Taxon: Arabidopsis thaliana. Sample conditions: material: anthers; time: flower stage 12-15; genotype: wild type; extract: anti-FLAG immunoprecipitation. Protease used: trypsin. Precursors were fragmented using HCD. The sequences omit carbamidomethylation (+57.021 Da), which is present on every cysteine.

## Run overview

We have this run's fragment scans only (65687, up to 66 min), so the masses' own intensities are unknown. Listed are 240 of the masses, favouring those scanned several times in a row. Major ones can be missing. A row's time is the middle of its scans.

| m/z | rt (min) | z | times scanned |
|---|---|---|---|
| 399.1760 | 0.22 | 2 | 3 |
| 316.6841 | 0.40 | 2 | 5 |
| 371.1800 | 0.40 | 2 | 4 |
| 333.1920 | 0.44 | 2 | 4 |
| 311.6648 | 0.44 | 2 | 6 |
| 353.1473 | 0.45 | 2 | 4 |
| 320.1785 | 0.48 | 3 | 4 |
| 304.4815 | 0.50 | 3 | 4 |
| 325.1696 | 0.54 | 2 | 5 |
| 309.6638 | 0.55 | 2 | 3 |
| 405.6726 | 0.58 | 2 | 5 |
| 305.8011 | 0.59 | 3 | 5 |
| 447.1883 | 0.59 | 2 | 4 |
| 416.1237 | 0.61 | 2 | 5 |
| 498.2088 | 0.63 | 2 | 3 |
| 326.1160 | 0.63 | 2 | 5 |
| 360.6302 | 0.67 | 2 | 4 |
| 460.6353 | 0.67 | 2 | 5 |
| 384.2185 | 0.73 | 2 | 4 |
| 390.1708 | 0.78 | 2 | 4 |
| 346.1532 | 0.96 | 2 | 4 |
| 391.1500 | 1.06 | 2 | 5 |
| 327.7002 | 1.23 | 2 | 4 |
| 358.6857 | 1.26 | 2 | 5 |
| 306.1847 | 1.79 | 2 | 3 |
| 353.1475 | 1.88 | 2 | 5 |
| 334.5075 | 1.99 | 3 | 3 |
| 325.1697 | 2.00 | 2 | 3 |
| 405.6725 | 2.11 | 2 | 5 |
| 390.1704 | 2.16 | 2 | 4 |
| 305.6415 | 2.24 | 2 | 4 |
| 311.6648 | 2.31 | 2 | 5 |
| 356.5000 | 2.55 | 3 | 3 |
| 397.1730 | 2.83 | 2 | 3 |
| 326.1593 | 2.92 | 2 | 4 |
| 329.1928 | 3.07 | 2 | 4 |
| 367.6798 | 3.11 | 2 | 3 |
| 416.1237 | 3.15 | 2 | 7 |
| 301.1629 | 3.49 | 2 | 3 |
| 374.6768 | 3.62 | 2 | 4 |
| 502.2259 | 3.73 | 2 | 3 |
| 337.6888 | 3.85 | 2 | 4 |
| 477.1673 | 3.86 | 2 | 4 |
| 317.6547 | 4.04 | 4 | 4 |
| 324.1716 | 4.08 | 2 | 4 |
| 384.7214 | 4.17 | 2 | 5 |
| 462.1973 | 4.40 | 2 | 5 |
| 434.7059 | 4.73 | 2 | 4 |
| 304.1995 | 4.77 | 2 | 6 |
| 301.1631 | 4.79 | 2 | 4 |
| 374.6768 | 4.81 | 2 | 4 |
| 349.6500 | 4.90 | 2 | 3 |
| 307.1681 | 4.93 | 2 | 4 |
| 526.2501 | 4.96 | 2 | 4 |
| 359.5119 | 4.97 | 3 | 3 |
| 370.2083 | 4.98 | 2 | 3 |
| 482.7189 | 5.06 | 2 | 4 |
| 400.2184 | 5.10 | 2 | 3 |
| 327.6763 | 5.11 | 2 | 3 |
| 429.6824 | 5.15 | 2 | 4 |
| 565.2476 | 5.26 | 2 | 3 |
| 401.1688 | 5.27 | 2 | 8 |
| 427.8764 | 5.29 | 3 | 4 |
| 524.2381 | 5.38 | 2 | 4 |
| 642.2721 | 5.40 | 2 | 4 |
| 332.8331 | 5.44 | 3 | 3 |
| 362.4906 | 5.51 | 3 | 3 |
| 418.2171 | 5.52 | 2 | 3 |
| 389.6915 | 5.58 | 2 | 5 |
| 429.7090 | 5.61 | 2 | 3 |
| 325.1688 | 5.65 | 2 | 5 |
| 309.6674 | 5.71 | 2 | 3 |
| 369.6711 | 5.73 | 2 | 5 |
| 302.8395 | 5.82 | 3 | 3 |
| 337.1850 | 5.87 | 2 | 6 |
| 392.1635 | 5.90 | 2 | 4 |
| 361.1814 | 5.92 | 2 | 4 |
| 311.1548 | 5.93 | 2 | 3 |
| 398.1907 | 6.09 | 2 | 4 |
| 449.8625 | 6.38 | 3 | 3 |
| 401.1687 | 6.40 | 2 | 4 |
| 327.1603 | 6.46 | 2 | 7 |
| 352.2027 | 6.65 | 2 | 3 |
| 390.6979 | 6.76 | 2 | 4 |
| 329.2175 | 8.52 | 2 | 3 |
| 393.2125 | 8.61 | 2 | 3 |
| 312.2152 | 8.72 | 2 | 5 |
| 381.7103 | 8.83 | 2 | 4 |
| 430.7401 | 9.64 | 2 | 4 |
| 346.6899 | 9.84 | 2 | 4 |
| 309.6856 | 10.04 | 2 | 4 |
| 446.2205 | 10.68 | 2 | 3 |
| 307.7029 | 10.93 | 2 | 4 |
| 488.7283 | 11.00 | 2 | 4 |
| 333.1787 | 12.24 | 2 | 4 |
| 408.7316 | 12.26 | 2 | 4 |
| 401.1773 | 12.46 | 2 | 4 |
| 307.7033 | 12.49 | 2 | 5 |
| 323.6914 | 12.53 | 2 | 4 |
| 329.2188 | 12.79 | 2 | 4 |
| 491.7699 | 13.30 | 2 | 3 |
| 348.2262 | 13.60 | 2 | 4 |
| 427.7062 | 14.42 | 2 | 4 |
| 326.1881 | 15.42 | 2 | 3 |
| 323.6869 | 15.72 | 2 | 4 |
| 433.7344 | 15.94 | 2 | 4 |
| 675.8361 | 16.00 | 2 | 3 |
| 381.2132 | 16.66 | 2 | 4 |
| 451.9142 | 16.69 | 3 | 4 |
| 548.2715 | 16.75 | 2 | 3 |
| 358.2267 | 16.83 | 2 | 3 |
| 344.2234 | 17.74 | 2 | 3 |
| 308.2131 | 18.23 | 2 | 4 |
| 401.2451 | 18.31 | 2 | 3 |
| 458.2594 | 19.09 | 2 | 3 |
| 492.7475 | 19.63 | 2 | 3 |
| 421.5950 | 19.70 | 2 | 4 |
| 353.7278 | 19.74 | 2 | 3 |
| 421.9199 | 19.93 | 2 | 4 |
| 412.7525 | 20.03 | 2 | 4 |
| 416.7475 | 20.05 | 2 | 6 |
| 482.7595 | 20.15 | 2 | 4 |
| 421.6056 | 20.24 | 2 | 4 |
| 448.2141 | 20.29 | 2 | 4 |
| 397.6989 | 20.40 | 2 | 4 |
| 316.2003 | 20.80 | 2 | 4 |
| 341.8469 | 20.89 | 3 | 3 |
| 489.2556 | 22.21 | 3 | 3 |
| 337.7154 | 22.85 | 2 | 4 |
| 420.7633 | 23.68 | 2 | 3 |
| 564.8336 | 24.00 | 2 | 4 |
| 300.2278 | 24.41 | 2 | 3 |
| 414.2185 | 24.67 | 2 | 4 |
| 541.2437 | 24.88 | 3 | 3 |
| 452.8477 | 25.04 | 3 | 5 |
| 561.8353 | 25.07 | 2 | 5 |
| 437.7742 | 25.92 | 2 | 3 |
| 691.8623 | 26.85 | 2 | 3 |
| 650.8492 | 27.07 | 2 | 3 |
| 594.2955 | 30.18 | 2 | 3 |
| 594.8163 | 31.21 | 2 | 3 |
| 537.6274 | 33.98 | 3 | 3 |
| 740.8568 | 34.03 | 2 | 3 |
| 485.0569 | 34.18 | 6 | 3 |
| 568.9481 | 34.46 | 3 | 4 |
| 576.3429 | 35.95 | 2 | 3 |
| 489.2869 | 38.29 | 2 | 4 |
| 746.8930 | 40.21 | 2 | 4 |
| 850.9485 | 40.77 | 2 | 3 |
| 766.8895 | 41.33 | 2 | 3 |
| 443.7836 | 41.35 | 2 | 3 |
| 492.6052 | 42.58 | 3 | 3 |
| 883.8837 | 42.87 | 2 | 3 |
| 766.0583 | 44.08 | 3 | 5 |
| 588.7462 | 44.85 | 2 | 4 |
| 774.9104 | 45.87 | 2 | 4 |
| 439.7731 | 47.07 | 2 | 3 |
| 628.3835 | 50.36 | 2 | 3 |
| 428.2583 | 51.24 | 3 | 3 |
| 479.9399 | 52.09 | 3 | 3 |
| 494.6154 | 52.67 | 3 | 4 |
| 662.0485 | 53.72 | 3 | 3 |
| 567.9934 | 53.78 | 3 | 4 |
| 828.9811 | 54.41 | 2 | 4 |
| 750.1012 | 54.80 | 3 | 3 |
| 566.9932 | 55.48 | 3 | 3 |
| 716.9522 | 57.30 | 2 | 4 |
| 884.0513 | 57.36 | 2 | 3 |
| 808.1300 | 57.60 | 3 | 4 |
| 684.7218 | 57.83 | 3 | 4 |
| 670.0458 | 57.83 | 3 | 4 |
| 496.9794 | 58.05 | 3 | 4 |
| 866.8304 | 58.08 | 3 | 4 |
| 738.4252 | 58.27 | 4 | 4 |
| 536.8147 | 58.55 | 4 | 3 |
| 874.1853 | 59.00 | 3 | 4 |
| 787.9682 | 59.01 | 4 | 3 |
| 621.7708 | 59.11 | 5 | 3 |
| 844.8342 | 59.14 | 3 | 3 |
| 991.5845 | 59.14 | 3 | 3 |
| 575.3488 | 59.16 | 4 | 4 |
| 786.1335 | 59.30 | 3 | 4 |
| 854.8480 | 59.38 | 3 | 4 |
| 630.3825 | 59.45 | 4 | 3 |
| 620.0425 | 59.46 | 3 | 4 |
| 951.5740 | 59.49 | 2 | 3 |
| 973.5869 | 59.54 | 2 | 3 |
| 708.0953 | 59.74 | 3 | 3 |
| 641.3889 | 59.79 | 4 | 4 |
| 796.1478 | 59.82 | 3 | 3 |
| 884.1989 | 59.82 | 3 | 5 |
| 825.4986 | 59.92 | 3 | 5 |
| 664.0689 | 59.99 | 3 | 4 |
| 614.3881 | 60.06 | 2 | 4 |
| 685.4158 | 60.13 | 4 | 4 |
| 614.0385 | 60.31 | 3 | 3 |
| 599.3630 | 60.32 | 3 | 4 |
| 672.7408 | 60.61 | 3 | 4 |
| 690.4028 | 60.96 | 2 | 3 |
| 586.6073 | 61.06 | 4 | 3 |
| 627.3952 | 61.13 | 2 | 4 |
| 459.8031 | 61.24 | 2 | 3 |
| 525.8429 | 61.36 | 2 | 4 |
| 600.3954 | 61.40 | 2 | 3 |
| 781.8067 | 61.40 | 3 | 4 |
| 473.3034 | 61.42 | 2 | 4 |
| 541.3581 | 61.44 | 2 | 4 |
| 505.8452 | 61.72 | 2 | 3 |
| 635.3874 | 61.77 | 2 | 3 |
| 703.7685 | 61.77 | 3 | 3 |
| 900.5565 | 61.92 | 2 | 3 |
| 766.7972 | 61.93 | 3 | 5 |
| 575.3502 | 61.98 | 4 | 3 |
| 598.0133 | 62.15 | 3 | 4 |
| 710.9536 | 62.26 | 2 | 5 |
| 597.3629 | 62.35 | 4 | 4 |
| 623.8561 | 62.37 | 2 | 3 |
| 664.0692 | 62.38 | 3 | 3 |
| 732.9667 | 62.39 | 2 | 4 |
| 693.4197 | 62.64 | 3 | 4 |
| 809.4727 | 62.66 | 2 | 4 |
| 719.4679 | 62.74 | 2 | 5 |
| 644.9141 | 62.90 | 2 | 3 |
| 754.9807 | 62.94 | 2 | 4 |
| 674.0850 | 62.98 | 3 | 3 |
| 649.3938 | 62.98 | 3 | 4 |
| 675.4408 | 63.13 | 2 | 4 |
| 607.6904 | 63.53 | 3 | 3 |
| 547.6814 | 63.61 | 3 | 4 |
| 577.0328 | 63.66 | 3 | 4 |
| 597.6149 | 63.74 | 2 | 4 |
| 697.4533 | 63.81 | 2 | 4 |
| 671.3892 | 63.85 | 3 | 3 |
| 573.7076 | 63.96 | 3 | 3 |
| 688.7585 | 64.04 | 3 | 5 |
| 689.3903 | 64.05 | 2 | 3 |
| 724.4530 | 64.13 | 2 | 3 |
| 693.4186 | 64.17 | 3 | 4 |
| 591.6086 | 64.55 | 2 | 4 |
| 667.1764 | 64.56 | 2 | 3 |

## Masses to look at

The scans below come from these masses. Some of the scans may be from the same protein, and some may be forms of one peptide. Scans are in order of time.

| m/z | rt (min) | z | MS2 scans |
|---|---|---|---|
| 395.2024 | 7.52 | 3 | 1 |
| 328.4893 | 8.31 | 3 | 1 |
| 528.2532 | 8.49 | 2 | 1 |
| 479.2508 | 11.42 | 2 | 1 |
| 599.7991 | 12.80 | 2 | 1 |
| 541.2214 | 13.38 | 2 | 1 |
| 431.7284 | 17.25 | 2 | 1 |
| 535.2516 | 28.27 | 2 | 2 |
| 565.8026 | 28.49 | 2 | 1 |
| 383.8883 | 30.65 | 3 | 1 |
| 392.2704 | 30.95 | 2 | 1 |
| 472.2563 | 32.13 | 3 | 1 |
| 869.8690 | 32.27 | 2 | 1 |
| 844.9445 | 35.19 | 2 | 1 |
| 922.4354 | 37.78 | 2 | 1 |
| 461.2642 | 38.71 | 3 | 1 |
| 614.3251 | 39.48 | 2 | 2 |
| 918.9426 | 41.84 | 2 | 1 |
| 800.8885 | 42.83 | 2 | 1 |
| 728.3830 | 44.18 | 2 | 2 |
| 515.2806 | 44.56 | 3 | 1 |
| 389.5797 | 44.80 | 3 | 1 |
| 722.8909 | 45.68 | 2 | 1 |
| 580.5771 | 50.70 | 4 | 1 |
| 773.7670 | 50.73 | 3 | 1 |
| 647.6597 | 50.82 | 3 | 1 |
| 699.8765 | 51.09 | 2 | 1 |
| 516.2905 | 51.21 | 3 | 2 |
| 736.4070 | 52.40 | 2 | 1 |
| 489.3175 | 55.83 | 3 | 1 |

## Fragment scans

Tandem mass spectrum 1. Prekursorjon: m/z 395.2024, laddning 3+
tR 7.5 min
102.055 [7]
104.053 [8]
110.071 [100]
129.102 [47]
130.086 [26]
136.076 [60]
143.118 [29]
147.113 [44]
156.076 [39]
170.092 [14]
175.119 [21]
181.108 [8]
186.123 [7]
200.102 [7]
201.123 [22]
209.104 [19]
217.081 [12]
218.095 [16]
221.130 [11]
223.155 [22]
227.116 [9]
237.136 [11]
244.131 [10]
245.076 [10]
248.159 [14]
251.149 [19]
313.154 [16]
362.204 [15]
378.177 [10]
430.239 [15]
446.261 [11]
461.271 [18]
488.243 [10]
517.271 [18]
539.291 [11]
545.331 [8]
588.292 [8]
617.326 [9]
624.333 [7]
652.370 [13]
Rank 1: KDSQTYVNTK [0.99]
From: Bifunctional protein FolD 2 (FOLD2, Q9LHH7)
Peak identities:
- 147.113: y(1)
- 248.159: y(2)
- 362.204: y(3)
- 461.271: y(4)
- 624.333: y(5)
- 244.131: b(2)
- 129.102: y(1)-H2O
- 130.086: y(1)-NH3
- 313.154: b(3)-H2O
- 136.076: immonium Y

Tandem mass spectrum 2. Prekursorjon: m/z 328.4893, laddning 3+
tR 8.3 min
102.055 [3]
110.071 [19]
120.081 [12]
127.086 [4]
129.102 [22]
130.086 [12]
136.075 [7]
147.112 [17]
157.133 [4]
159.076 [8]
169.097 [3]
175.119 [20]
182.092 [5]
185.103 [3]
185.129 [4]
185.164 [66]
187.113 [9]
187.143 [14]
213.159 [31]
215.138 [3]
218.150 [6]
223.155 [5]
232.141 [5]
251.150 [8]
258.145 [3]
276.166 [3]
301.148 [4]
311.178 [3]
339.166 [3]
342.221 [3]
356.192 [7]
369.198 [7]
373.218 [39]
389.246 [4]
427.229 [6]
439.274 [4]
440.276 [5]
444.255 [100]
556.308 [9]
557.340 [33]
Rank 1: DAEDAIHGR [0.90]
From: Serine/arginine-rich-splicing factor SR34 (SR34, O22315)
Peak identities:
- 175.119: y(1)
- 232.141: y(2)
- 369.198: y(3)
- 185.103: y(3)++
- 159.076: a(2)
- 102.055: immonium E
- 110.071: immonium H

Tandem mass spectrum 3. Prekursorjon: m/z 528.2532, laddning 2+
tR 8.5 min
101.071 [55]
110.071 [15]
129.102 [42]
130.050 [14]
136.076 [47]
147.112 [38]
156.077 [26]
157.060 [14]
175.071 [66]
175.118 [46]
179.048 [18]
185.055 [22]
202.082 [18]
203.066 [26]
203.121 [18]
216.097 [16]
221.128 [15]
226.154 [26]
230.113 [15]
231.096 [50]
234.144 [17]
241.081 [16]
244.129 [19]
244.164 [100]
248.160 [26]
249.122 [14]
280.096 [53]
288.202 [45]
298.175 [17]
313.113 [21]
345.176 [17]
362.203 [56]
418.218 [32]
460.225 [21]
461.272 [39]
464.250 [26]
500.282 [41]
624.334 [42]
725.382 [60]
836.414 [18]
Against scan 1, the neutral mass is about 128.09 Da lighter. Recurring here: that scan's y(1), y(2), y(3), y(4) and y(5).
Rank 1: DSQTYVNTK [0.99]
From: Bifunctional protein FolD 2 (FOLD2, Q9LHH7)
Peak identities:
- 147.112: y(1)
- 248.160: y(2)
- 362.203: y(3)
- 461.272: y(4)
- 624.334: y(5)
- 725.382: y(6)
- 203.066: b(2)
- 129.102: y(1)-H2O
- 345.176: y(3)-NH3
- 836.414: y(7)-NH3
- 418.218: y(7)-H2O++
- 185.055: b(2)-H2O
- 313.113: b(3)-H2O
- 175.071: a(2)
- 216.097: internal-SQ
- 230.113: internal-QT
- 101.071: immonium Q
- 136.076: immonium Y

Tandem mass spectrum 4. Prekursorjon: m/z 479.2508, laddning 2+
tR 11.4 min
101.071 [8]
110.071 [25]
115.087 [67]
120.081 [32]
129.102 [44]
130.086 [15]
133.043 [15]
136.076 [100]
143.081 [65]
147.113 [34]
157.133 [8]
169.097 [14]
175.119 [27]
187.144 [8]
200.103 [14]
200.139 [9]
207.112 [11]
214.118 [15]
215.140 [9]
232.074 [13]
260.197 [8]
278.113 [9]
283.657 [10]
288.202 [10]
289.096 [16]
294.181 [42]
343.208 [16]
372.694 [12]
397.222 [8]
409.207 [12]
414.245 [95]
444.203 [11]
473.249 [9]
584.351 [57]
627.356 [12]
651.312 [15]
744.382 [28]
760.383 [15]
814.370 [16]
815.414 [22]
Rank 1: AAACGIPAAR [0.99]
From: Acetolactate synthase, chloroplastic (ALS, P17597)
Peak identities:
- 175.119: y(1)
- 414.245: y(4)
- 584.351: y(6)
- 744.382: y(7)
- 372.694: y(7)++
- 815.414: y(8)
- 143.081: b(2)
- 214.118: b(3)
- 397.222: y(4)-NH3
- 115.087: a(2)
- 169.097: internal-PA
- 232.074: internal-AC
- 289.096: internal-ACG
- 133.043: immonium C(cam)

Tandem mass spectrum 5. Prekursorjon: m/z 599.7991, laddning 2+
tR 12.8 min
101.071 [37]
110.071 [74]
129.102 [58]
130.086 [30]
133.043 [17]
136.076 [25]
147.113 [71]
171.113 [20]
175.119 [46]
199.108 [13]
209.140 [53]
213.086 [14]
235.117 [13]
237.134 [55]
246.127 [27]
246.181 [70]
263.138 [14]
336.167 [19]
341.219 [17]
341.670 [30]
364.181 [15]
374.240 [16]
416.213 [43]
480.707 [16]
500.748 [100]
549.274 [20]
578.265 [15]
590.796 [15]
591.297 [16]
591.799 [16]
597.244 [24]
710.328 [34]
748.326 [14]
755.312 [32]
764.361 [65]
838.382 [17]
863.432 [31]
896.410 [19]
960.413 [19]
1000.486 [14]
Rank 1: TPHVSVCGDVK [0.99]
From: Acetolactate synthase, chloroplastic (ALS, P17597)
Peak identities:
- 147.113: y(1)
- 246.181: y(2)
- 578.265: y(5)
- 764.361: y(7)
- 863.432: y(8)
- 1000.486: y(9)
- 500.748: y(9)++
- 549.274: y(10)++
- 199.108: b(2)
- 336.167: b(3)
- 838.382: b(8)
- 129.102: y(1)-H2O
- 130.086: y(1)-NH3
- 171.113: a(2)
- 590.796: parent-H2O++
- 209.140: internal-HV-CO
- 235.117: internal-PH
- 237.134: internal-HV
- 110.071: immonium H
- 133.043: immonium C(cam)
- 591.297: parent-H2O++ isotope
- 591.799: parent-H2O++ 2nd isotope

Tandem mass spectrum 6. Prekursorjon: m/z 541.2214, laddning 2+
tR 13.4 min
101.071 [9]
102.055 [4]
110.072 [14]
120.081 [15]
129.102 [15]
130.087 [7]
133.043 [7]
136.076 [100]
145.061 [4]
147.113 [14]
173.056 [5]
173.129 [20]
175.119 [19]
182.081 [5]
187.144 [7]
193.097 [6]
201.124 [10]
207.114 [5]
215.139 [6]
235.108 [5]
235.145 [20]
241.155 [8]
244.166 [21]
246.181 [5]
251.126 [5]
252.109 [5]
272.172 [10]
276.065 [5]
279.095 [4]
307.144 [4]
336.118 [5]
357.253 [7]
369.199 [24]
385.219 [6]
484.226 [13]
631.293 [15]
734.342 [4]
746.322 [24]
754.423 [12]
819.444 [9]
Rank 1: DGYDFDGHR [0.99]
From: Serine/arginine-rich-splicing factor SR34 (SR34, O22315)
Peak identities:
- 175.119: y(1)
- 369.199: y(3)
- 484.226: y(4)
- 631.293: y(5)
- 746.322: y(6)
- 173.056: b(2)
- 336.118: b(3)
- 307.144: y(5)-H2O++
- 145.061: a(2)
- 110.072: immonium H
- 120.081: immonium F
- 136.076: immonium Y

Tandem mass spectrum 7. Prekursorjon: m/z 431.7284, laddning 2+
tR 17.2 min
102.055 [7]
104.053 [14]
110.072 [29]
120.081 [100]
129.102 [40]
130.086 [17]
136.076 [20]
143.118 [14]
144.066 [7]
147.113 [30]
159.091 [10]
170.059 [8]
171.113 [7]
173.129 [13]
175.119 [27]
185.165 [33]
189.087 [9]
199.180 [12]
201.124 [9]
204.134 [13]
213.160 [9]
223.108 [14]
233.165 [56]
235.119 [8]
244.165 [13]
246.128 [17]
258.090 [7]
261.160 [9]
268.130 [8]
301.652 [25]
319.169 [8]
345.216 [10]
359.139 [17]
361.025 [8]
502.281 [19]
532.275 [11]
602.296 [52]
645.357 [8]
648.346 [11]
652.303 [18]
Rank 1: FLPCTPK [0.90]
From: Bifunctional protein FolD 2 (FOLD2, Q9LHH7)
Peak identities:
- 147.113: y(1)
- 244.165: y(2)
- 345.216: y(3)
- 602.296: y(5)
- 301.652: y(5)++
- 261.160: b(2)
- 129.102: y(1)-H2O
- 130.086: y(1)-NH3
- 233.165: a(2)
- 258.090: internal-PC
- 359.139: internal-PCT
- 120.081: immonium F

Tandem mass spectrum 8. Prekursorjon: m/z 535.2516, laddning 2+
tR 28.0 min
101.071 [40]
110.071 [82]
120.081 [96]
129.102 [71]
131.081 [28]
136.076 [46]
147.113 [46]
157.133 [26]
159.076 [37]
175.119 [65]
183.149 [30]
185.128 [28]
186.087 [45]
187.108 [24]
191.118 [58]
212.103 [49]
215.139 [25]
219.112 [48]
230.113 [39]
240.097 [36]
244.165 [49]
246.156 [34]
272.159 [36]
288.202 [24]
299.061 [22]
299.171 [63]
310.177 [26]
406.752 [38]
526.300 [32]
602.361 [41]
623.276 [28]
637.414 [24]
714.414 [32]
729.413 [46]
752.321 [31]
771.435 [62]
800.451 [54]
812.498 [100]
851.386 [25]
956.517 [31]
Rank 1: AFVEFDDAR [0.99]
From: Serine/arginine-rich-splicing factor SR34 (SR34, O22315)
Peak identities:
- 175.119: y(1)
- 246.156: y(2)
- 623.276: y(5)
- 752.321: y(6)
- 851.386: y(7)
- 219.112: b(2)
- 191.118: a(2)
- 120.081: immonium F

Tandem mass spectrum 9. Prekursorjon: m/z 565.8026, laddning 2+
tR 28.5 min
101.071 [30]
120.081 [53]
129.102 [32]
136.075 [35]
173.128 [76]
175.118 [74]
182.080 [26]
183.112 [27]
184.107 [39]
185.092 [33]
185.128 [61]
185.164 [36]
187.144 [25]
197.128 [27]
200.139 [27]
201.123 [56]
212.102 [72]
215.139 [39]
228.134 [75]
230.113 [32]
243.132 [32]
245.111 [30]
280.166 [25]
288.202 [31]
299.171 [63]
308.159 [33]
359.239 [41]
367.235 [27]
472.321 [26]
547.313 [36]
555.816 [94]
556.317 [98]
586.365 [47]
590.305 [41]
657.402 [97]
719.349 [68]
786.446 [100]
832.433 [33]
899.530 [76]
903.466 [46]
Rank 1: LNALEACALR [0.30]; or LNAIEACAIR [0.30]; or LNAIEACALR [0.30]
Mass alone cannot separate the I and L versions.
From: Gamma-interferon-responsive lysosomal thiol protein (GILT, Q9SV73)
Peak identities, taking the likeliest candidate:
- 175.118: y(1)
- 288.202: y(2)
- 359.239: y(3)
- 590.305: y(5)
- 719.349: y(6)
- 832.433: y(7)
- 903.466: y(8)
- 228.134: b(2)
- 299.171: b(3)
- 200.139: a(2)
Likely also present: QTIEANLALR, 2+, precursor 564.82. Ions: b(2) 230.113, y(4) 472.321, y(5) 586.365, y(6) 657.402, y(7) 786.446, y(8) 899.530

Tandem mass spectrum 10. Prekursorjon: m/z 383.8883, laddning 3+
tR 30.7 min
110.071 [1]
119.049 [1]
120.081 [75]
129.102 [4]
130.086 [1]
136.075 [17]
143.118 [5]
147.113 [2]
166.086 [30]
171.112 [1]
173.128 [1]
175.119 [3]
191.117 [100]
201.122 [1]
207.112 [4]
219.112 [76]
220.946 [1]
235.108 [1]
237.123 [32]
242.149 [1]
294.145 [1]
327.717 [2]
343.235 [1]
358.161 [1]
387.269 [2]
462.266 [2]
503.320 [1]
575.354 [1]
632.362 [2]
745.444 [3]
Rank 1: YAGILEDLKK [0.90]
From: Damage-control phosphatase At2g17340 (At2g17340, Q949P3)
Peak identities:
- 147.113: y(1)
- 503.320: y(4)
- 632.362: y(5)
- 745.444: y(6)
- 235.108: b(2)
- 129.102: y(1)-H2O
- 130.086: y(1)-NH3
- 207.112: a(2)
- 136.075: immonium Y

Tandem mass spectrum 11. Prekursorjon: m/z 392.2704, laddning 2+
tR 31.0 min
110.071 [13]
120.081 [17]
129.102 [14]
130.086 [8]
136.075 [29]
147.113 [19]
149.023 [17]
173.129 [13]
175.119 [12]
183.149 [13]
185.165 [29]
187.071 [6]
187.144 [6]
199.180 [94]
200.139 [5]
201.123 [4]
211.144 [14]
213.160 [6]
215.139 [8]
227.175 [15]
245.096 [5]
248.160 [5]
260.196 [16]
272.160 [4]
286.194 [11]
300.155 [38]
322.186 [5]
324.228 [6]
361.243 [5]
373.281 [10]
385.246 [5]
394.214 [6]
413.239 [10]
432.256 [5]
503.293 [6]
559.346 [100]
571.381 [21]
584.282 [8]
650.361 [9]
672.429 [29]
Rank 1: VLPLLTK [0.90]
From: Conserved oligomeric Golgi complex subunit 2 (AT9943_LOCUS16582, A0A7G2F0N3) (or a close relative)
Peak identities:
- 147.113: y(1)
- 248.160: y(2)
- 361.243: y(3)
- 571.381: y(5)
- 286.194: y(5)++
- 213.160: b(2)
- 129.102: y(1)-H2O
- 130.086: y(1)-NH3
- 185.165: a(2)

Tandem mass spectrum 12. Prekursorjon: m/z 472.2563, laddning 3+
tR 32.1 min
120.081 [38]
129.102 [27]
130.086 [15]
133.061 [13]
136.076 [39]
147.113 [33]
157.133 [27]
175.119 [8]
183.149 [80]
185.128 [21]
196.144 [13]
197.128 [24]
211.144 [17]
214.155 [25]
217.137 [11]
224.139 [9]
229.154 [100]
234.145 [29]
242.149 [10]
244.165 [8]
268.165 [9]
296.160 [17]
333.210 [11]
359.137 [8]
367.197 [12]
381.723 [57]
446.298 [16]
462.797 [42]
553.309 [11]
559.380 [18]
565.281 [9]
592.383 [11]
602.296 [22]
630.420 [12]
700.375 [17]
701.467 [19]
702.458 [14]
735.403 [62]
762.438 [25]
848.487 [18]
Compared with scan 7, the neutral mass is about 552.30 Da heavier. Recurring here: that scan's y(1), y(2) and y(5).
Rank 1: GREPLFLPCTPK [0.90]
From: Bifunctional protein FolD 2 (FOLD2, Q9LHH7)
Peak identities:
- 147.113: y(1)
- 244.165: y(2)
- 602.296: y(5)
- 553.309: b(5)
- 700.375: b(6)
- 129.102: y(1)-H2O
- 130.086: y(1)-NH3
- 120.081: immonium F

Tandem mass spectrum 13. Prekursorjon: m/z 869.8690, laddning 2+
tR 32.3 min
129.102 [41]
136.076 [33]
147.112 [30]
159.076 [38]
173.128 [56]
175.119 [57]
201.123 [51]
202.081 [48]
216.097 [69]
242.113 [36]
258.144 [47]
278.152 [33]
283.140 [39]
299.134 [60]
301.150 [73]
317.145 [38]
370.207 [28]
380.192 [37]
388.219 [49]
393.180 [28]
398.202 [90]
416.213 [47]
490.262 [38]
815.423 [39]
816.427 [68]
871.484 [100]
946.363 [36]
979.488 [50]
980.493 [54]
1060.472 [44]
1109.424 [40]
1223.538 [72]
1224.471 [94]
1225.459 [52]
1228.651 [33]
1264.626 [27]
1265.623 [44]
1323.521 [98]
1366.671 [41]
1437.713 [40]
Rank 1: GTTGVVDYTCYEDMK [0.99]
From: Serine/arginine-rich-splicing factor SR34 (SR34, O22315)
Peak identities:
- 147.112: y(1)
- 278.152: y(2)
- 393.180: y(3)
- 946.363: y(7)
- 1109.424: y(8)
- 1323.521: y(10)
- 159.076: b(2)
- 317.145: b(4)
- 416.213: b(5)
- 129.102: y(1)-H2O
- 242.113: b(3)-H2O
- 299.134: b(4)-H2O
- 398.202: b(5)-H2O
- 388.219: a(5)
- 258.144: internal-TGV
- 136.076: immonium Y

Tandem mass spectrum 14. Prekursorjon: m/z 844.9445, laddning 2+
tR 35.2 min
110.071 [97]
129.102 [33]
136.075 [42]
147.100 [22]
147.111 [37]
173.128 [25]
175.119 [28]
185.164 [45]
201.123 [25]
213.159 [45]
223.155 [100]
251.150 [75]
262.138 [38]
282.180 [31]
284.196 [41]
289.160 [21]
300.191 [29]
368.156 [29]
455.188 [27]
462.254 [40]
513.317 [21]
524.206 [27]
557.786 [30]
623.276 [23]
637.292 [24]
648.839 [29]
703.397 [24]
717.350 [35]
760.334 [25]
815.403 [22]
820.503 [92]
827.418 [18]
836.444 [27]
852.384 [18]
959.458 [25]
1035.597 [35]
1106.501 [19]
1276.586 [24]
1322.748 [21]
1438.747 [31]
Rank 1: HINEEHILGAISIDK [0.90]
From: Bifunctional protein FolD 2 (FOLD2, Q9LHH7)
Peak identities:
- 147.111: y(1)
- 262.138: y(2)
- 462.254: y(4)
- 703.397: y(7)
- 1438.747: y(13)
- 251.150: b(2)
- 623.276: b(5)
- 760.334: b(6)
- 557.786: b(10)++
- 129.102: y(1)-H2O
- 648.839: b(12)-H2O++
- 223.155: a(2)
- 173.128: internal-IS-CO
- 201.123: internal-IS
- 284.196: internal-ILG
- 110.071: immonium H

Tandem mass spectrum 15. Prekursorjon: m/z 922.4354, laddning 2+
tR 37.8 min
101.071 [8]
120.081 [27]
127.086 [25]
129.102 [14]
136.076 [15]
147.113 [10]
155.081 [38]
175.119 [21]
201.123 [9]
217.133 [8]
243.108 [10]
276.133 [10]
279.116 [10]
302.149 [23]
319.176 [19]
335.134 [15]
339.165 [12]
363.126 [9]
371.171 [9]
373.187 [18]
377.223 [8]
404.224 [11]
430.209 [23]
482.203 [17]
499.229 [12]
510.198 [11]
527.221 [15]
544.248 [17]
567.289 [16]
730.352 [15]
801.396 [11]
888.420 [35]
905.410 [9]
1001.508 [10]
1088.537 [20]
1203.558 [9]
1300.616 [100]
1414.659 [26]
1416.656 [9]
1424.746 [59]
Rank 1: GPFQNPDSISAYYQTR [0.99]
From: Translation initiation factor eIF2B subunit alpha (At1g72340, A0A1P8AVS2)
Peak identities:
- 175.119: y(1)
- 404.224: y(3)
- 567.289: y(4)
- 730.352: y(5)
- 801.396: y(6)
- 888.420: y(7)
- 1001.508: y(8)
- 1088.537: y(9)
- 1203.558: y(10)
- 1300.616: y(11)
- 1414.659: y(12)
- 155.081: b(2)
- 302.149: b(3)
- 430.209: b(4)
- 544.248: b(5)
- 527.221: b(5)-NH3
- 127.086: a(2)
- 201.123: internal-SI
- 243.108: internal-QN
- 276.133: internal-FQ
- 373.187: internal-PFQ
- 101.071: immonium Q
- 120.081: immonium F
- 136.076: immonium Y

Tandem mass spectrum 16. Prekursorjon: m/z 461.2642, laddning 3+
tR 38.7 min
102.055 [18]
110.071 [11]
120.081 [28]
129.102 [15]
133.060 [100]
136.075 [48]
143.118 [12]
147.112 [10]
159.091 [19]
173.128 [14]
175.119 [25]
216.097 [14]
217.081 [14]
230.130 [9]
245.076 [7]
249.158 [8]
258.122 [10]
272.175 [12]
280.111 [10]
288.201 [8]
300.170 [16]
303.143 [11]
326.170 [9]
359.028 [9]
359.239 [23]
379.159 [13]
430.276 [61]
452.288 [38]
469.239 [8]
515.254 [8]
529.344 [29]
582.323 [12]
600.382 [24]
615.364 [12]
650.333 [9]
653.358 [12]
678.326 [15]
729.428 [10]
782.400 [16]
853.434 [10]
Rank 1: KQPDLAEAVAAIR [0.99]
From: Translation initiation factor eIF2B subunit alpha (At1g72340, A0A1P8AVS2)
Peak identities:
- 175.119: y(1)
- 288.201: y(2)
- 359.239: y(3)
- 430.276: y(4)
- 529.344: y(5)
- 600.382: y(6)
- 729.428: y(7)
- 469.239: b(4)
- 582.323: b(5)
- 653.358: b(6)
- 782.400: b(7)
- 853.434: b(8)
- 120.081: b(2)-H2O++
- 326.170: internal-PDL
- 102.055: immonium E

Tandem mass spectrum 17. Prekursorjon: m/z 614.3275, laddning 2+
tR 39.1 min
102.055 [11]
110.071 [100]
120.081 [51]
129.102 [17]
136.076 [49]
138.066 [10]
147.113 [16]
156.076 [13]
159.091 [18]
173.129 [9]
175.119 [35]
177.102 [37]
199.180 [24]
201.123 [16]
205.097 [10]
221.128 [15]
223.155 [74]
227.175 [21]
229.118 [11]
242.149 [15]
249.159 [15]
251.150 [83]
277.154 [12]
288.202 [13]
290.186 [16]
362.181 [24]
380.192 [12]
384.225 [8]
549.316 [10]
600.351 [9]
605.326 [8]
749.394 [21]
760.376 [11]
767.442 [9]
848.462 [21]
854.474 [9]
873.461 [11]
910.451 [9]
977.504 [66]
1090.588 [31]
Rank 1: HLEVAEFLGGR [0.99]
From: Damage-control phosphatase At2g17340 (At2g17340, Q949P3)
Peak identities:
- 175.119: y(1)
- 549.316: y(5)
- 749.394: y(7)
- 848.462: y(8)
- 977.504: y(9)
- 1090.588: y(10)
- 251.150: b(2)
- 380.192: b(3)
- 362.181: b(3)-H2O
- 223.155: a(2)
- 605.326: parent-H2O++
- 201.123: internal-EV-CO
- 229.118: internal-EV
- 102.055: immonium E
- 110.071: immonium H
- 120.081: immonium F

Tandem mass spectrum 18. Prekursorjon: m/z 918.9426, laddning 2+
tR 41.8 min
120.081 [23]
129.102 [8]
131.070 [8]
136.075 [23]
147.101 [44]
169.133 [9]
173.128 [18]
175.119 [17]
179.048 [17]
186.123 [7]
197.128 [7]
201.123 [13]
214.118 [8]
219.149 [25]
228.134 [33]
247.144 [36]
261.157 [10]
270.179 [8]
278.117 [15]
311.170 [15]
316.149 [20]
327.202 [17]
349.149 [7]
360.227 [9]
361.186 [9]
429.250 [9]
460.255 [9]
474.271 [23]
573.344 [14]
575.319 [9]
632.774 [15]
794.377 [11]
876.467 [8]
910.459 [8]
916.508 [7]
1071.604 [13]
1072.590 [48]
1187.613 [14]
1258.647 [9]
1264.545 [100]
Rank 1: FVLNVPEEDQQSFER [0.90]
From: mRNA-decapping enzyme subunit 2 (DCP2, Q8GW31)
Peak identities:
- 175.119: y(1)
- 794.377: y(6)
- 1264.545: y(10)
- 632.774: y(10)++
- 247.144: b(2)
- 360.227: b(3)
- 474.271: b(4)
- 573.344: b(5)
- 910.459: b(8)-H2O
- 219.149: a(2)
- 311.170: internal-NVP
- 327.202: internal-VLN
- 120.081: immonium F

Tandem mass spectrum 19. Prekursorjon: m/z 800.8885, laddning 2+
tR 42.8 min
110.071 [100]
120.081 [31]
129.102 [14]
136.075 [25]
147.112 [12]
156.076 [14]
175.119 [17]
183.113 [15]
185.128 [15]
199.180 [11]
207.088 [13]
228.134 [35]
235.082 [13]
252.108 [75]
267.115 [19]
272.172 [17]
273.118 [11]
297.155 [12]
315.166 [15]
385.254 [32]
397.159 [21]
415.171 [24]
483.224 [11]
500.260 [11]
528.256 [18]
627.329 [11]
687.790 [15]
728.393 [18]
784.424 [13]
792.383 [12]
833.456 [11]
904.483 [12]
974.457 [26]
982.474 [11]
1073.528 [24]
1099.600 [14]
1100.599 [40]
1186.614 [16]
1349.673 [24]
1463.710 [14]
Rank 1: HNYLVMDVEDIPR [0.90]
From: Acetolactate synthase, chloroplastic (ALS, P17597)
Peak identities:
- 175.119: y(1)
- 272.172: y(2)
- 385.254: y(3)
- 728.393: y(6)
- 974.457: y(8)
- 1073.528: y(9)
- 1186.614: y(10)
- 1349.673: y(11)
- 1463.710: y(12)
- 252.108: b(2)
- 415.171: b(3)
- 528.256: b(4)
- 627.329: b(5)
- 235.082: b(2)-NH3
- 397.159: b(3)-H2O
- 500.260: a(4)
- 792.383: parent-NH3++
- 110.071: immonium H
- 136.075: immonium Y

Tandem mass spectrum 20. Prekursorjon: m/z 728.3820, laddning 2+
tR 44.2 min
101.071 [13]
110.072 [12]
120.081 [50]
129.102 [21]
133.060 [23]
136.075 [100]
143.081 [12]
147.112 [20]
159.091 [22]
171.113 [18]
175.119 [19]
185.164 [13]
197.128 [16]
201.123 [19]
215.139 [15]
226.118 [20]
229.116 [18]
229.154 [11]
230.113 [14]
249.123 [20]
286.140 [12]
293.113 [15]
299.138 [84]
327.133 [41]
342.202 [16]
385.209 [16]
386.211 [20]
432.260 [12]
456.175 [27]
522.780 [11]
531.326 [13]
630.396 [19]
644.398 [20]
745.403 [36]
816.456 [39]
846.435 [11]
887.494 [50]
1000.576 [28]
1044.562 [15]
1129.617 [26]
Rank 1: YYELAADVVSVAR [0.99]
From: Conserved oligomeric Golgi complex subunit 2 (AT9943_LOCUS16582, A0A7G2F0N3)
Peak identities:
- 175.119: y(1)
- 432.260: y(4)
- 531.326: y(5)
- 630.396: y(6)
- 816.456: y(8)
- 887.494: y(9)
- 1000.576: y(10)
- 1129.617: y(11)
- 327.133: b(2)
- 456.175: b(3)
- 299.138: a(2)
- 143.081: internal-AA
- 171.113: internal-VA
- 286.140: internal-ADV
- 293.113: internal-YE
- 385.209: internal-ELAA
- 136.075: immonium Y

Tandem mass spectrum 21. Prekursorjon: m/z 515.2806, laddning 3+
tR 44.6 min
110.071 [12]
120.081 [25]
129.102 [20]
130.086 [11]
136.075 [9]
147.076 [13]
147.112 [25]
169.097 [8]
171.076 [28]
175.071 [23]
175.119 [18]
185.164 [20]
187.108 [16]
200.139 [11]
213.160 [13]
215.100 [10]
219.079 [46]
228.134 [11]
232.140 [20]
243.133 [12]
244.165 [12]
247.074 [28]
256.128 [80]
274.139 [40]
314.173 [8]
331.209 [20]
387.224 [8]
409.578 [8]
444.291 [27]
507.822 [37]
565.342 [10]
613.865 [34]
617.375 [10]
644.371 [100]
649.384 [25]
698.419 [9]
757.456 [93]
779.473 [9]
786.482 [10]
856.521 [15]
Rank 1: DMAPALRPIEFGVK [0.90]
From: Translation initiation factor eIF2B subunit alpha (At1g72340, A0A1P8AVS2)
Peak identities:
- 147.112: y(1)
- 565.342: y(10)++
- 613.865: y(11)++
- 409.578: y(11)+++
- 649.384: y(12)++
- 247.074: b(2)
- 129.102: y(1)-H2O
- 130.086: y(1)-NH3
- 219.079: a(2)
- 120.081: immonium F
Likely also present: SSVLEALVGR, 2+, precursor 515.80. Ions: b(2) 175.071, y(1) 175.119, y(2) 232.140, b(3) 274.139, y(3) 331.209, b(4) 387.224, y(4) 444.291, y(6) 644.371, y(7) 757.456, y(8) 856.521

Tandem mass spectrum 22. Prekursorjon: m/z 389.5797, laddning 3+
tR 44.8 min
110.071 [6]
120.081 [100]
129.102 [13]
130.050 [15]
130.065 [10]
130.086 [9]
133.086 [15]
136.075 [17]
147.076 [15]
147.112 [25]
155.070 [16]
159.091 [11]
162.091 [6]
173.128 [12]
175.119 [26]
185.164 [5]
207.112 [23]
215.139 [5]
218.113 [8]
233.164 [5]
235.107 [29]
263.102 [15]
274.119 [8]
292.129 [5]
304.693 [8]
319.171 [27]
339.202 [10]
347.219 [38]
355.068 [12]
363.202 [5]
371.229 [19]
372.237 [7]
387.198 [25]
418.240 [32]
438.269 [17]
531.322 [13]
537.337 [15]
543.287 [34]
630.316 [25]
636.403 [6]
Rank 1: VPGLAVVIVGSR [0.99]
From: Bifunctional protein FolD 2 (FOLD2, Q9LHH7)
Peak identities:
- 175.119: y(1)
- 319.171: y(3)
- 418.240: y(4)
- 531.322: y(5)
- 438.269: b(5)
- 537.337: b(6)
- 636.403: b(7)

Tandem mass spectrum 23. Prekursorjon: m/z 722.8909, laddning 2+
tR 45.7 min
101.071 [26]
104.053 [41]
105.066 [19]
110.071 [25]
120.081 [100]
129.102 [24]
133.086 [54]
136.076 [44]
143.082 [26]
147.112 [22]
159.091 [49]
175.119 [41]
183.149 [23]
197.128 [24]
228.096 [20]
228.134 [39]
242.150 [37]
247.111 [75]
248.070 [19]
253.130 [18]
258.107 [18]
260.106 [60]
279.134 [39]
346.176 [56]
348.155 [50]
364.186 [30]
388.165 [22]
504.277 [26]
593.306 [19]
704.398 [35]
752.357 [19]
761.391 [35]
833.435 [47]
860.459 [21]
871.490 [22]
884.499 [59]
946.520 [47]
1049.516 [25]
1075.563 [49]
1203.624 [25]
Rank 1: AAVQELESLTLDR [0.90]
From: Conserved oligomeric Golgi complex subunit 2 (AT9943_LOCUS16582, A0A7G2F0N3)
Peak identities:
- 175.119: y(1)
- 504.277: y(4)
- 704.398: y(6)
- 833.435: y(7)
- 946.520: y(8)
- 1075.563: y(9)
- 1203.624: y(10)
- 143.082: b(2)
- 242.150: b(3)
- 593.306: y(10)-H2O++
- 101.071: immonium Q

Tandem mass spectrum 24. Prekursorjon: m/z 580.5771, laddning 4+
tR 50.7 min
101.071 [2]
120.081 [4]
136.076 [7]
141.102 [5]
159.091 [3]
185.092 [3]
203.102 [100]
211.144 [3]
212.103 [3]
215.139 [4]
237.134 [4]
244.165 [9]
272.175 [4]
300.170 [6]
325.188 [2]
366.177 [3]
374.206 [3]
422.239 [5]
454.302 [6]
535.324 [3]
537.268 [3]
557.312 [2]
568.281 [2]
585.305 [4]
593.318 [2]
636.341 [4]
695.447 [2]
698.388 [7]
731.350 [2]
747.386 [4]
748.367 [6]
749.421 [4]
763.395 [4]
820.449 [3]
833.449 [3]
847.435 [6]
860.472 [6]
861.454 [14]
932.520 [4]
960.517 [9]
Rank 1: VHELNSNPDVHGILVQLPLPK [0.90]
From: Bifunctional protein FolD 2 (FOLD2, Q9LHH7)
Peak identities:
- 244.165: y(2)
- 454.302: y(4)
- 695.447: y(6)
- 237.134: b(2)
- 366.177: b(3)
- 763.395: b(14)++
- 101.071: immonium Q

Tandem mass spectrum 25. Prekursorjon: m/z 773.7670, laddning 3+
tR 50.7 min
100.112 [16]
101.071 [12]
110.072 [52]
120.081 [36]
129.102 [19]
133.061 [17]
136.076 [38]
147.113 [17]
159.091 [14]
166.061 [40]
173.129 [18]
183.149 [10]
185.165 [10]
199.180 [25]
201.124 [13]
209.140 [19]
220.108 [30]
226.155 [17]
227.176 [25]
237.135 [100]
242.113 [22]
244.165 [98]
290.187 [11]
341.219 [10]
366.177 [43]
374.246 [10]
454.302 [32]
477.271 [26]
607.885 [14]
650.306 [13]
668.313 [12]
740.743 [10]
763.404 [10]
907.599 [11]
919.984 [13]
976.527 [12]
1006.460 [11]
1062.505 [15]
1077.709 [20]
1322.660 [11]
Same neutral mass as scan 24, in a different charge state and at about the same time. The peaks in common include that scan's b(2), b(3), y(2) and y(4).
Rank 1: VHELNSNPDVHGILVQLPLPK [0.99]
From: Bifunctional protein FolD 2 (FOLD2, Q9LHH7)
Peak identities:
- 147.113: y(1)
- 244.165: y(2)
- 454.302: y(4)
- 907.599: y(8)
- 1077.709: y(10)
- 607.885: y(11)++
- 740.743: y(20)+++
- 237.135: b(2)
- 366.177: b(3)
- 1006.460: b(9)
- 650.306: b(12)++
- 129.102: y(1)-H2O
- 226.155: y(2)-H2O
- 209.140: a(2)
- 199.180: internal-IL-CO
- 227.176: internal-IL
- 341.219: internal-LVQ
- 101.071: immonium Q
- 110.072: immonium H

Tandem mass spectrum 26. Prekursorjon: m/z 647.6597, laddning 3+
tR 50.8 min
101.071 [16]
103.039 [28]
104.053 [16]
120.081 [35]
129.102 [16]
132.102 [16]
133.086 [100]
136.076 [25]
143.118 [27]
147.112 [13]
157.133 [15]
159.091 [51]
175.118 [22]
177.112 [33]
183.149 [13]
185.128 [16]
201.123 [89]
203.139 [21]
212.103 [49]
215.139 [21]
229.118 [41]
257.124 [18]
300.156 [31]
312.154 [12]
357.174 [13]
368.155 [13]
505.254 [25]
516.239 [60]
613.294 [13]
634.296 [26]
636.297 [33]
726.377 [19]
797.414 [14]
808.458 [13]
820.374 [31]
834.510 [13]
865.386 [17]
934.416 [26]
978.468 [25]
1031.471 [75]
Rank 1: DIQQQLAIPNWEQAMR [0.99]
From: Acetolactate synthase, chloroplastic (ALS, P17597)
Peak identities:
- 175.118: y(1)
- 505.254: y(4)
- 634.296: y(5)
- 820.374: y(6)
- 934.416: y(7)
- 1031.471: y(8)
- 516.239: y(8)++
- 229.118: b(2)
- 357.174: b(3)
- 613.294: b(5)
- 726.377: b(6)
- 797.414: b(7)
- 201.123: a(2)
- 157.133: internal-LA-CO
- 185.128: internal-LA
- 212.103: internal-PN
- 257.124: internal-QQ
- 101.071: immonium Q
- 104.053: immonium M
- 159.091: immonium W

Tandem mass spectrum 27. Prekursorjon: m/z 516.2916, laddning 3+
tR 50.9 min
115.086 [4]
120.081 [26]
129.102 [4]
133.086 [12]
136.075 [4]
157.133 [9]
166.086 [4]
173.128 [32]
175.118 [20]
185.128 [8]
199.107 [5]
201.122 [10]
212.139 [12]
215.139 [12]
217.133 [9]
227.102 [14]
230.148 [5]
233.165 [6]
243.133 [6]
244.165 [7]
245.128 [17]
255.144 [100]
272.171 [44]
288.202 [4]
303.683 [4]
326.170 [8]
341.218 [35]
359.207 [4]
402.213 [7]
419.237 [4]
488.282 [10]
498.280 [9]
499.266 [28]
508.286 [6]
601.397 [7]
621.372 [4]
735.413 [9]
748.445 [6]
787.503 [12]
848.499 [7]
Rank 1: unknown

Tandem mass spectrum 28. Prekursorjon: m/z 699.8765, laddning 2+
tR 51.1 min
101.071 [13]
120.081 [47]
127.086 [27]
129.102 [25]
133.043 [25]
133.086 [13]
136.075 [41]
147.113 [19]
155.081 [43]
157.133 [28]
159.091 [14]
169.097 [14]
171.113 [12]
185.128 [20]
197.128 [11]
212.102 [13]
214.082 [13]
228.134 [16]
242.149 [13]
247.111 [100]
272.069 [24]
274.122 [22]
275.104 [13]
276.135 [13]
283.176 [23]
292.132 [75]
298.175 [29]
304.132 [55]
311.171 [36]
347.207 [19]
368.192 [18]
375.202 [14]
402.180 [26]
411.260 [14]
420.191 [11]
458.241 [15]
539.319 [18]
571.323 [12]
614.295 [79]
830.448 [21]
Rank 1: VAGFITPVPGGVGPM [0.90]
From: Bifunctional protein FolD 2 (FOLD2, Q9LHH7)
Peak identities:
- 247.111: y(2)
- 304.132: y(3)
- 614.295: y(7)
- 171.113: b(2)
- 228.134: b(3)
- 375.202: b(4)
- 571.323: b(6)-H2O
- 347.207: a(4)
- 212.102: internal-PGG
- 276.135: internal-AGF
- 298.175: internal-TPV
- 311.171: internal-VPGG
- 368.192: internal-PGGVG
- 411.260: internal-ITPV
- 120.081: immonium F

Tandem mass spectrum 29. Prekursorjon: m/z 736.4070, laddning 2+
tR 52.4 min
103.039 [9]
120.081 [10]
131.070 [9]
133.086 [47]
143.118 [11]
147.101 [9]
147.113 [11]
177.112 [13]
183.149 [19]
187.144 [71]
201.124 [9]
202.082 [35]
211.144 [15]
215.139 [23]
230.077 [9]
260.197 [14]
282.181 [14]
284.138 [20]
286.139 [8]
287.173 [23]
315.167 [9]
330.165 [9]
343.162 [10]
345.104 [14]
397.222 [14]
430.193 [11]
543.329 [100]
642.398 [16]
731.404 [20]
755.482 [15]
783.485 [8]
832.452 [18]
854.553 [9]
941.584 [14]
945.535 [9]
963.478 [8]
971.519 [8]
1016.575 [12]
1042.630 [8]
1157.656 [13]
Rank 1: SGGLDTSVIVPWLK [0.90]
From: Conserved oligomeric Golgi complex subunit 2 (AT9943_LOCUS16582, A0A7G2F0N3)
Peak identities:
- 147.113: y(1)
- 260.197: y(2)
- 543.329: y(4)
- 642.398: y(5)
- 755.482: y(6)
- 854.553: y(7)
- 941.584: y(8)
- 1042.630: y(9)
- 1157.656: y(10)
- 202.082: b(3)
- 315.167: b(4)
- 430.193: b(5)
- 287.173: a(4)
- 286.139: internal-GLD
- 330.165: internal-LDT
- 343.162: internal-GGLD
- 397.222: internal-PWL

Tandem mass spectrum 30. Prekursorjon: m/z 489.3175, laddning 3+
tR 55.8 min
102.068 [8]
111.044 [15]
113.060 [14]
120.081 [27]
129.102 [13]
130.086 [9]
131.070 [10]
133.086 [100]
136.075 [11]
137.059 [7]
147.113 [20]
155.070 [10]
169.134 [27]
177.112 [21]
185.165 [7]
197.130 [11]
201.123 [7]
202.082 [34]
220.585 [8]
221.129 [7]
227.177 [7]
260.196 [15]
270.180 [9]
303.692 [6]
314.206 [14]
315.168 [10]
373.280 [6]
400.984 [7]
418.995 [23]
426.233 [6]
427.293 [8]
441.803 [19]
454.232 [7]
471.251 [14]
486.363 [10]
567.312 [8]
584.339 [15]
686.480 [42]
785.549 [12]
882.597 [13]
Rank 1: SNIVGLPVSLLLLK [0.99]
From: Bifunctional protein FolD 2 (FOLD2, Q9LHH7)
Peak identities:
- 147.113: y(1)
- 260.196: y(2)
- 373.280: y(3)
- 486.363: y(4)
- 686.480: y(6)
- 785.549: y(7)
- 882.597: y(8)
- 441.803: y(8)++
- 202.082: b(2)
- 315.168: b(3)
- 471.251: b(5)
- 584.339: b(6)
- 129.102: y(1)-H2O
- 130.086: y(1)-NH3
- 454.232: b(5)-NH3
- 567.312: b(6)-NH3
- 270.180: internal-IVG
- 314.206: internal-SLL
- 427.293: internal-SLLL

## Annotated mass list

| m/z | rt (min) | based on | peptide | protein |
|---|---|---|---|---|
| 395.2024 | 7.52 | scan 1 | KDSQTYVNTK | FOLD2 |
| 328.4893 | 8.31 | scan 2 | DAEDAIHGR | SR34 |
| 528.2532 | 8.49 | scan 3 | DSQTYVNTK | FOLD2 |
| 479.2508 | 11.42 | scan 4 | AAACGIPAAR | ALS |
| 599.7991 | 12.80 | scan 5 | TPHVSVCGDVK | ALS |
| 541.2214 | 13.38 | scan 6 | DGYDFDGHR | SR34 |
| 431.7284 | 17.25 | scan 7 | FLPCTPK | FOLD2 |
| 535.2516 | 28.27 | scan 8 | AFVEFDDAR | SR34 |
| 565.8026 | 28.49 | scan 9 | LNALEACALR (I or L uncertain) | GILT |
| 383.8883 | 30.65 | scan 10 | YAGILEDLKK | At2g17340 |
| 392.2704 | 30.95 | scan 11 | VLPLLTK | Conserved oligomeric Golgi complex subunit 2 (A0A7G2F0N3) (or a close relative) |
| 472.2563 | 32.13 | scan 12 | GREPLFLPCTPK | FOLD2 |
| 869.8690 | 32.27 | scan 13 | GTTGVVDYTCYEDMK | SR34 |
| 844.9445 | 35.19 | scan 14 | HINEEHILGAISIDK | FOLD2 |
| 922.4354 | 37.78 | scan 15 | GPFQNPDSISAYYQTR | Translation initiation factor eIF2B subunit alpha (A0A1P8AVS2) |
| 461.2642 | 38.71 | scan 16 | KQPDLAEAVAAIR | Translation initiation factor eIF2B subunit alpha (A0A1P8AVS2) |
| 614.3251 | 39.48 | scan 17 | HLEVAEFLGGR | At2g17340 |
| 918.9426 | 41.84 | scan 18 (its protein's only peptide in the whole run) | FVLNVPEEDQQSFER | DCP2 (rests on one peptide) |
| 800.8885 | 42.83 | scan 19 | HNYLVMDVEDIPR | ALS |
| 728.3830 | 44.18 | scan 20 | YYELAADVVSVAR | Conserved oligomeric Golgi complex subunit 2 (A0A7G2F0N3) |
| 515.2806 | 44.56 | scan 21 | DMAPALRPIEFGVK | Translation initiation factor eIF2B subunit alpha (A0A1P8AVS2) |
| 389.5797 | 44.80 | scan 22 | VPGLAVVIVGSR | FOLD2 |
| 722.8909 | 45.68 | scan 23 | AAVQELESLTLDR | Conserved oligomeric Golgi complex subunit 2 (A0A7G2F0N3) |
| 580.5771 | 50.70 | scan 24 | VHELNSNPDVHGILVQLPLPK | FOLD2 |
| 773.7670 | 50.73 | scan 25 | VHELNSNPDVHGILVQLPLPK | FOLD2 |
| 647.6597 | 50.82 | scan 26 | DIQQQLAIPNWEQAMR | ALS |
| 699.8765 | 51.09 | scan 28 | VAGFITPVPGGVGPM | FOLD2 |
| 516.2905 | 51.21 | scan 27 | unknown | - |
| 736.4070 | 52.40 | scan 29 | SGGLDTSVIVPWLK | Conserved oligomeric Golgi complex subunit 2 (A0A7G2F0N3) |
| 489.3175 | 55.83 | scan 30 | SNIVGLPVSLLLLK | FOLD2 |

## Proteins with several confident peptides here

- Scans 1, 3, 7, 12, 14, 22, 24, 25, 28 and 30: 9 peptides of Bifunctional protein FolD 2 (FOLD2, Q9LHH7). These scans cover residues 39-60, 89-124, 141-152, 176-189 and 266-280 of its 299 residues.
- Scans 2, 6, 8 and 13: 4 peptides of Serine/arginine-rich-splicing factor SR34 (SR34, O22315). These scans cover residues 48-74 and 156-170 of its 303 residues.
- Scans 4, 5, 19 and 26: 4 peptides of Acetolactate synthase, chloroplastic (ALS, P17597). These scans cover residues 221-233, 257-272, 406-416 and 605-614 of its 670 residues.
- Scans 10 and 17: 2 peptides of Damage-control phosphatase At2g17340 (At2g17340, Q949P3). These scans cover residues 80-89 and 344-354 of its 367 residues.
- Scans 11, 20, 23 and 29: 4 peptides of Conserved oligomeric Golgi complex subunit 2 (AT9943_LOCUS16582, A0A7G2F0N3). These scans cover residues 579-585, 664-676, 834-847 and 1107-1119 of its 1224 residues. 1 of the peptides could also come from a close relative.
- Scans 15, 16 and 21: 3 peptides of Translation initiation factor eIF2B subunit alpha (At1g72340, A0A1P8AVS2). These scans cover residues 54-69, 121-133 and 352-365 of its 409 residues.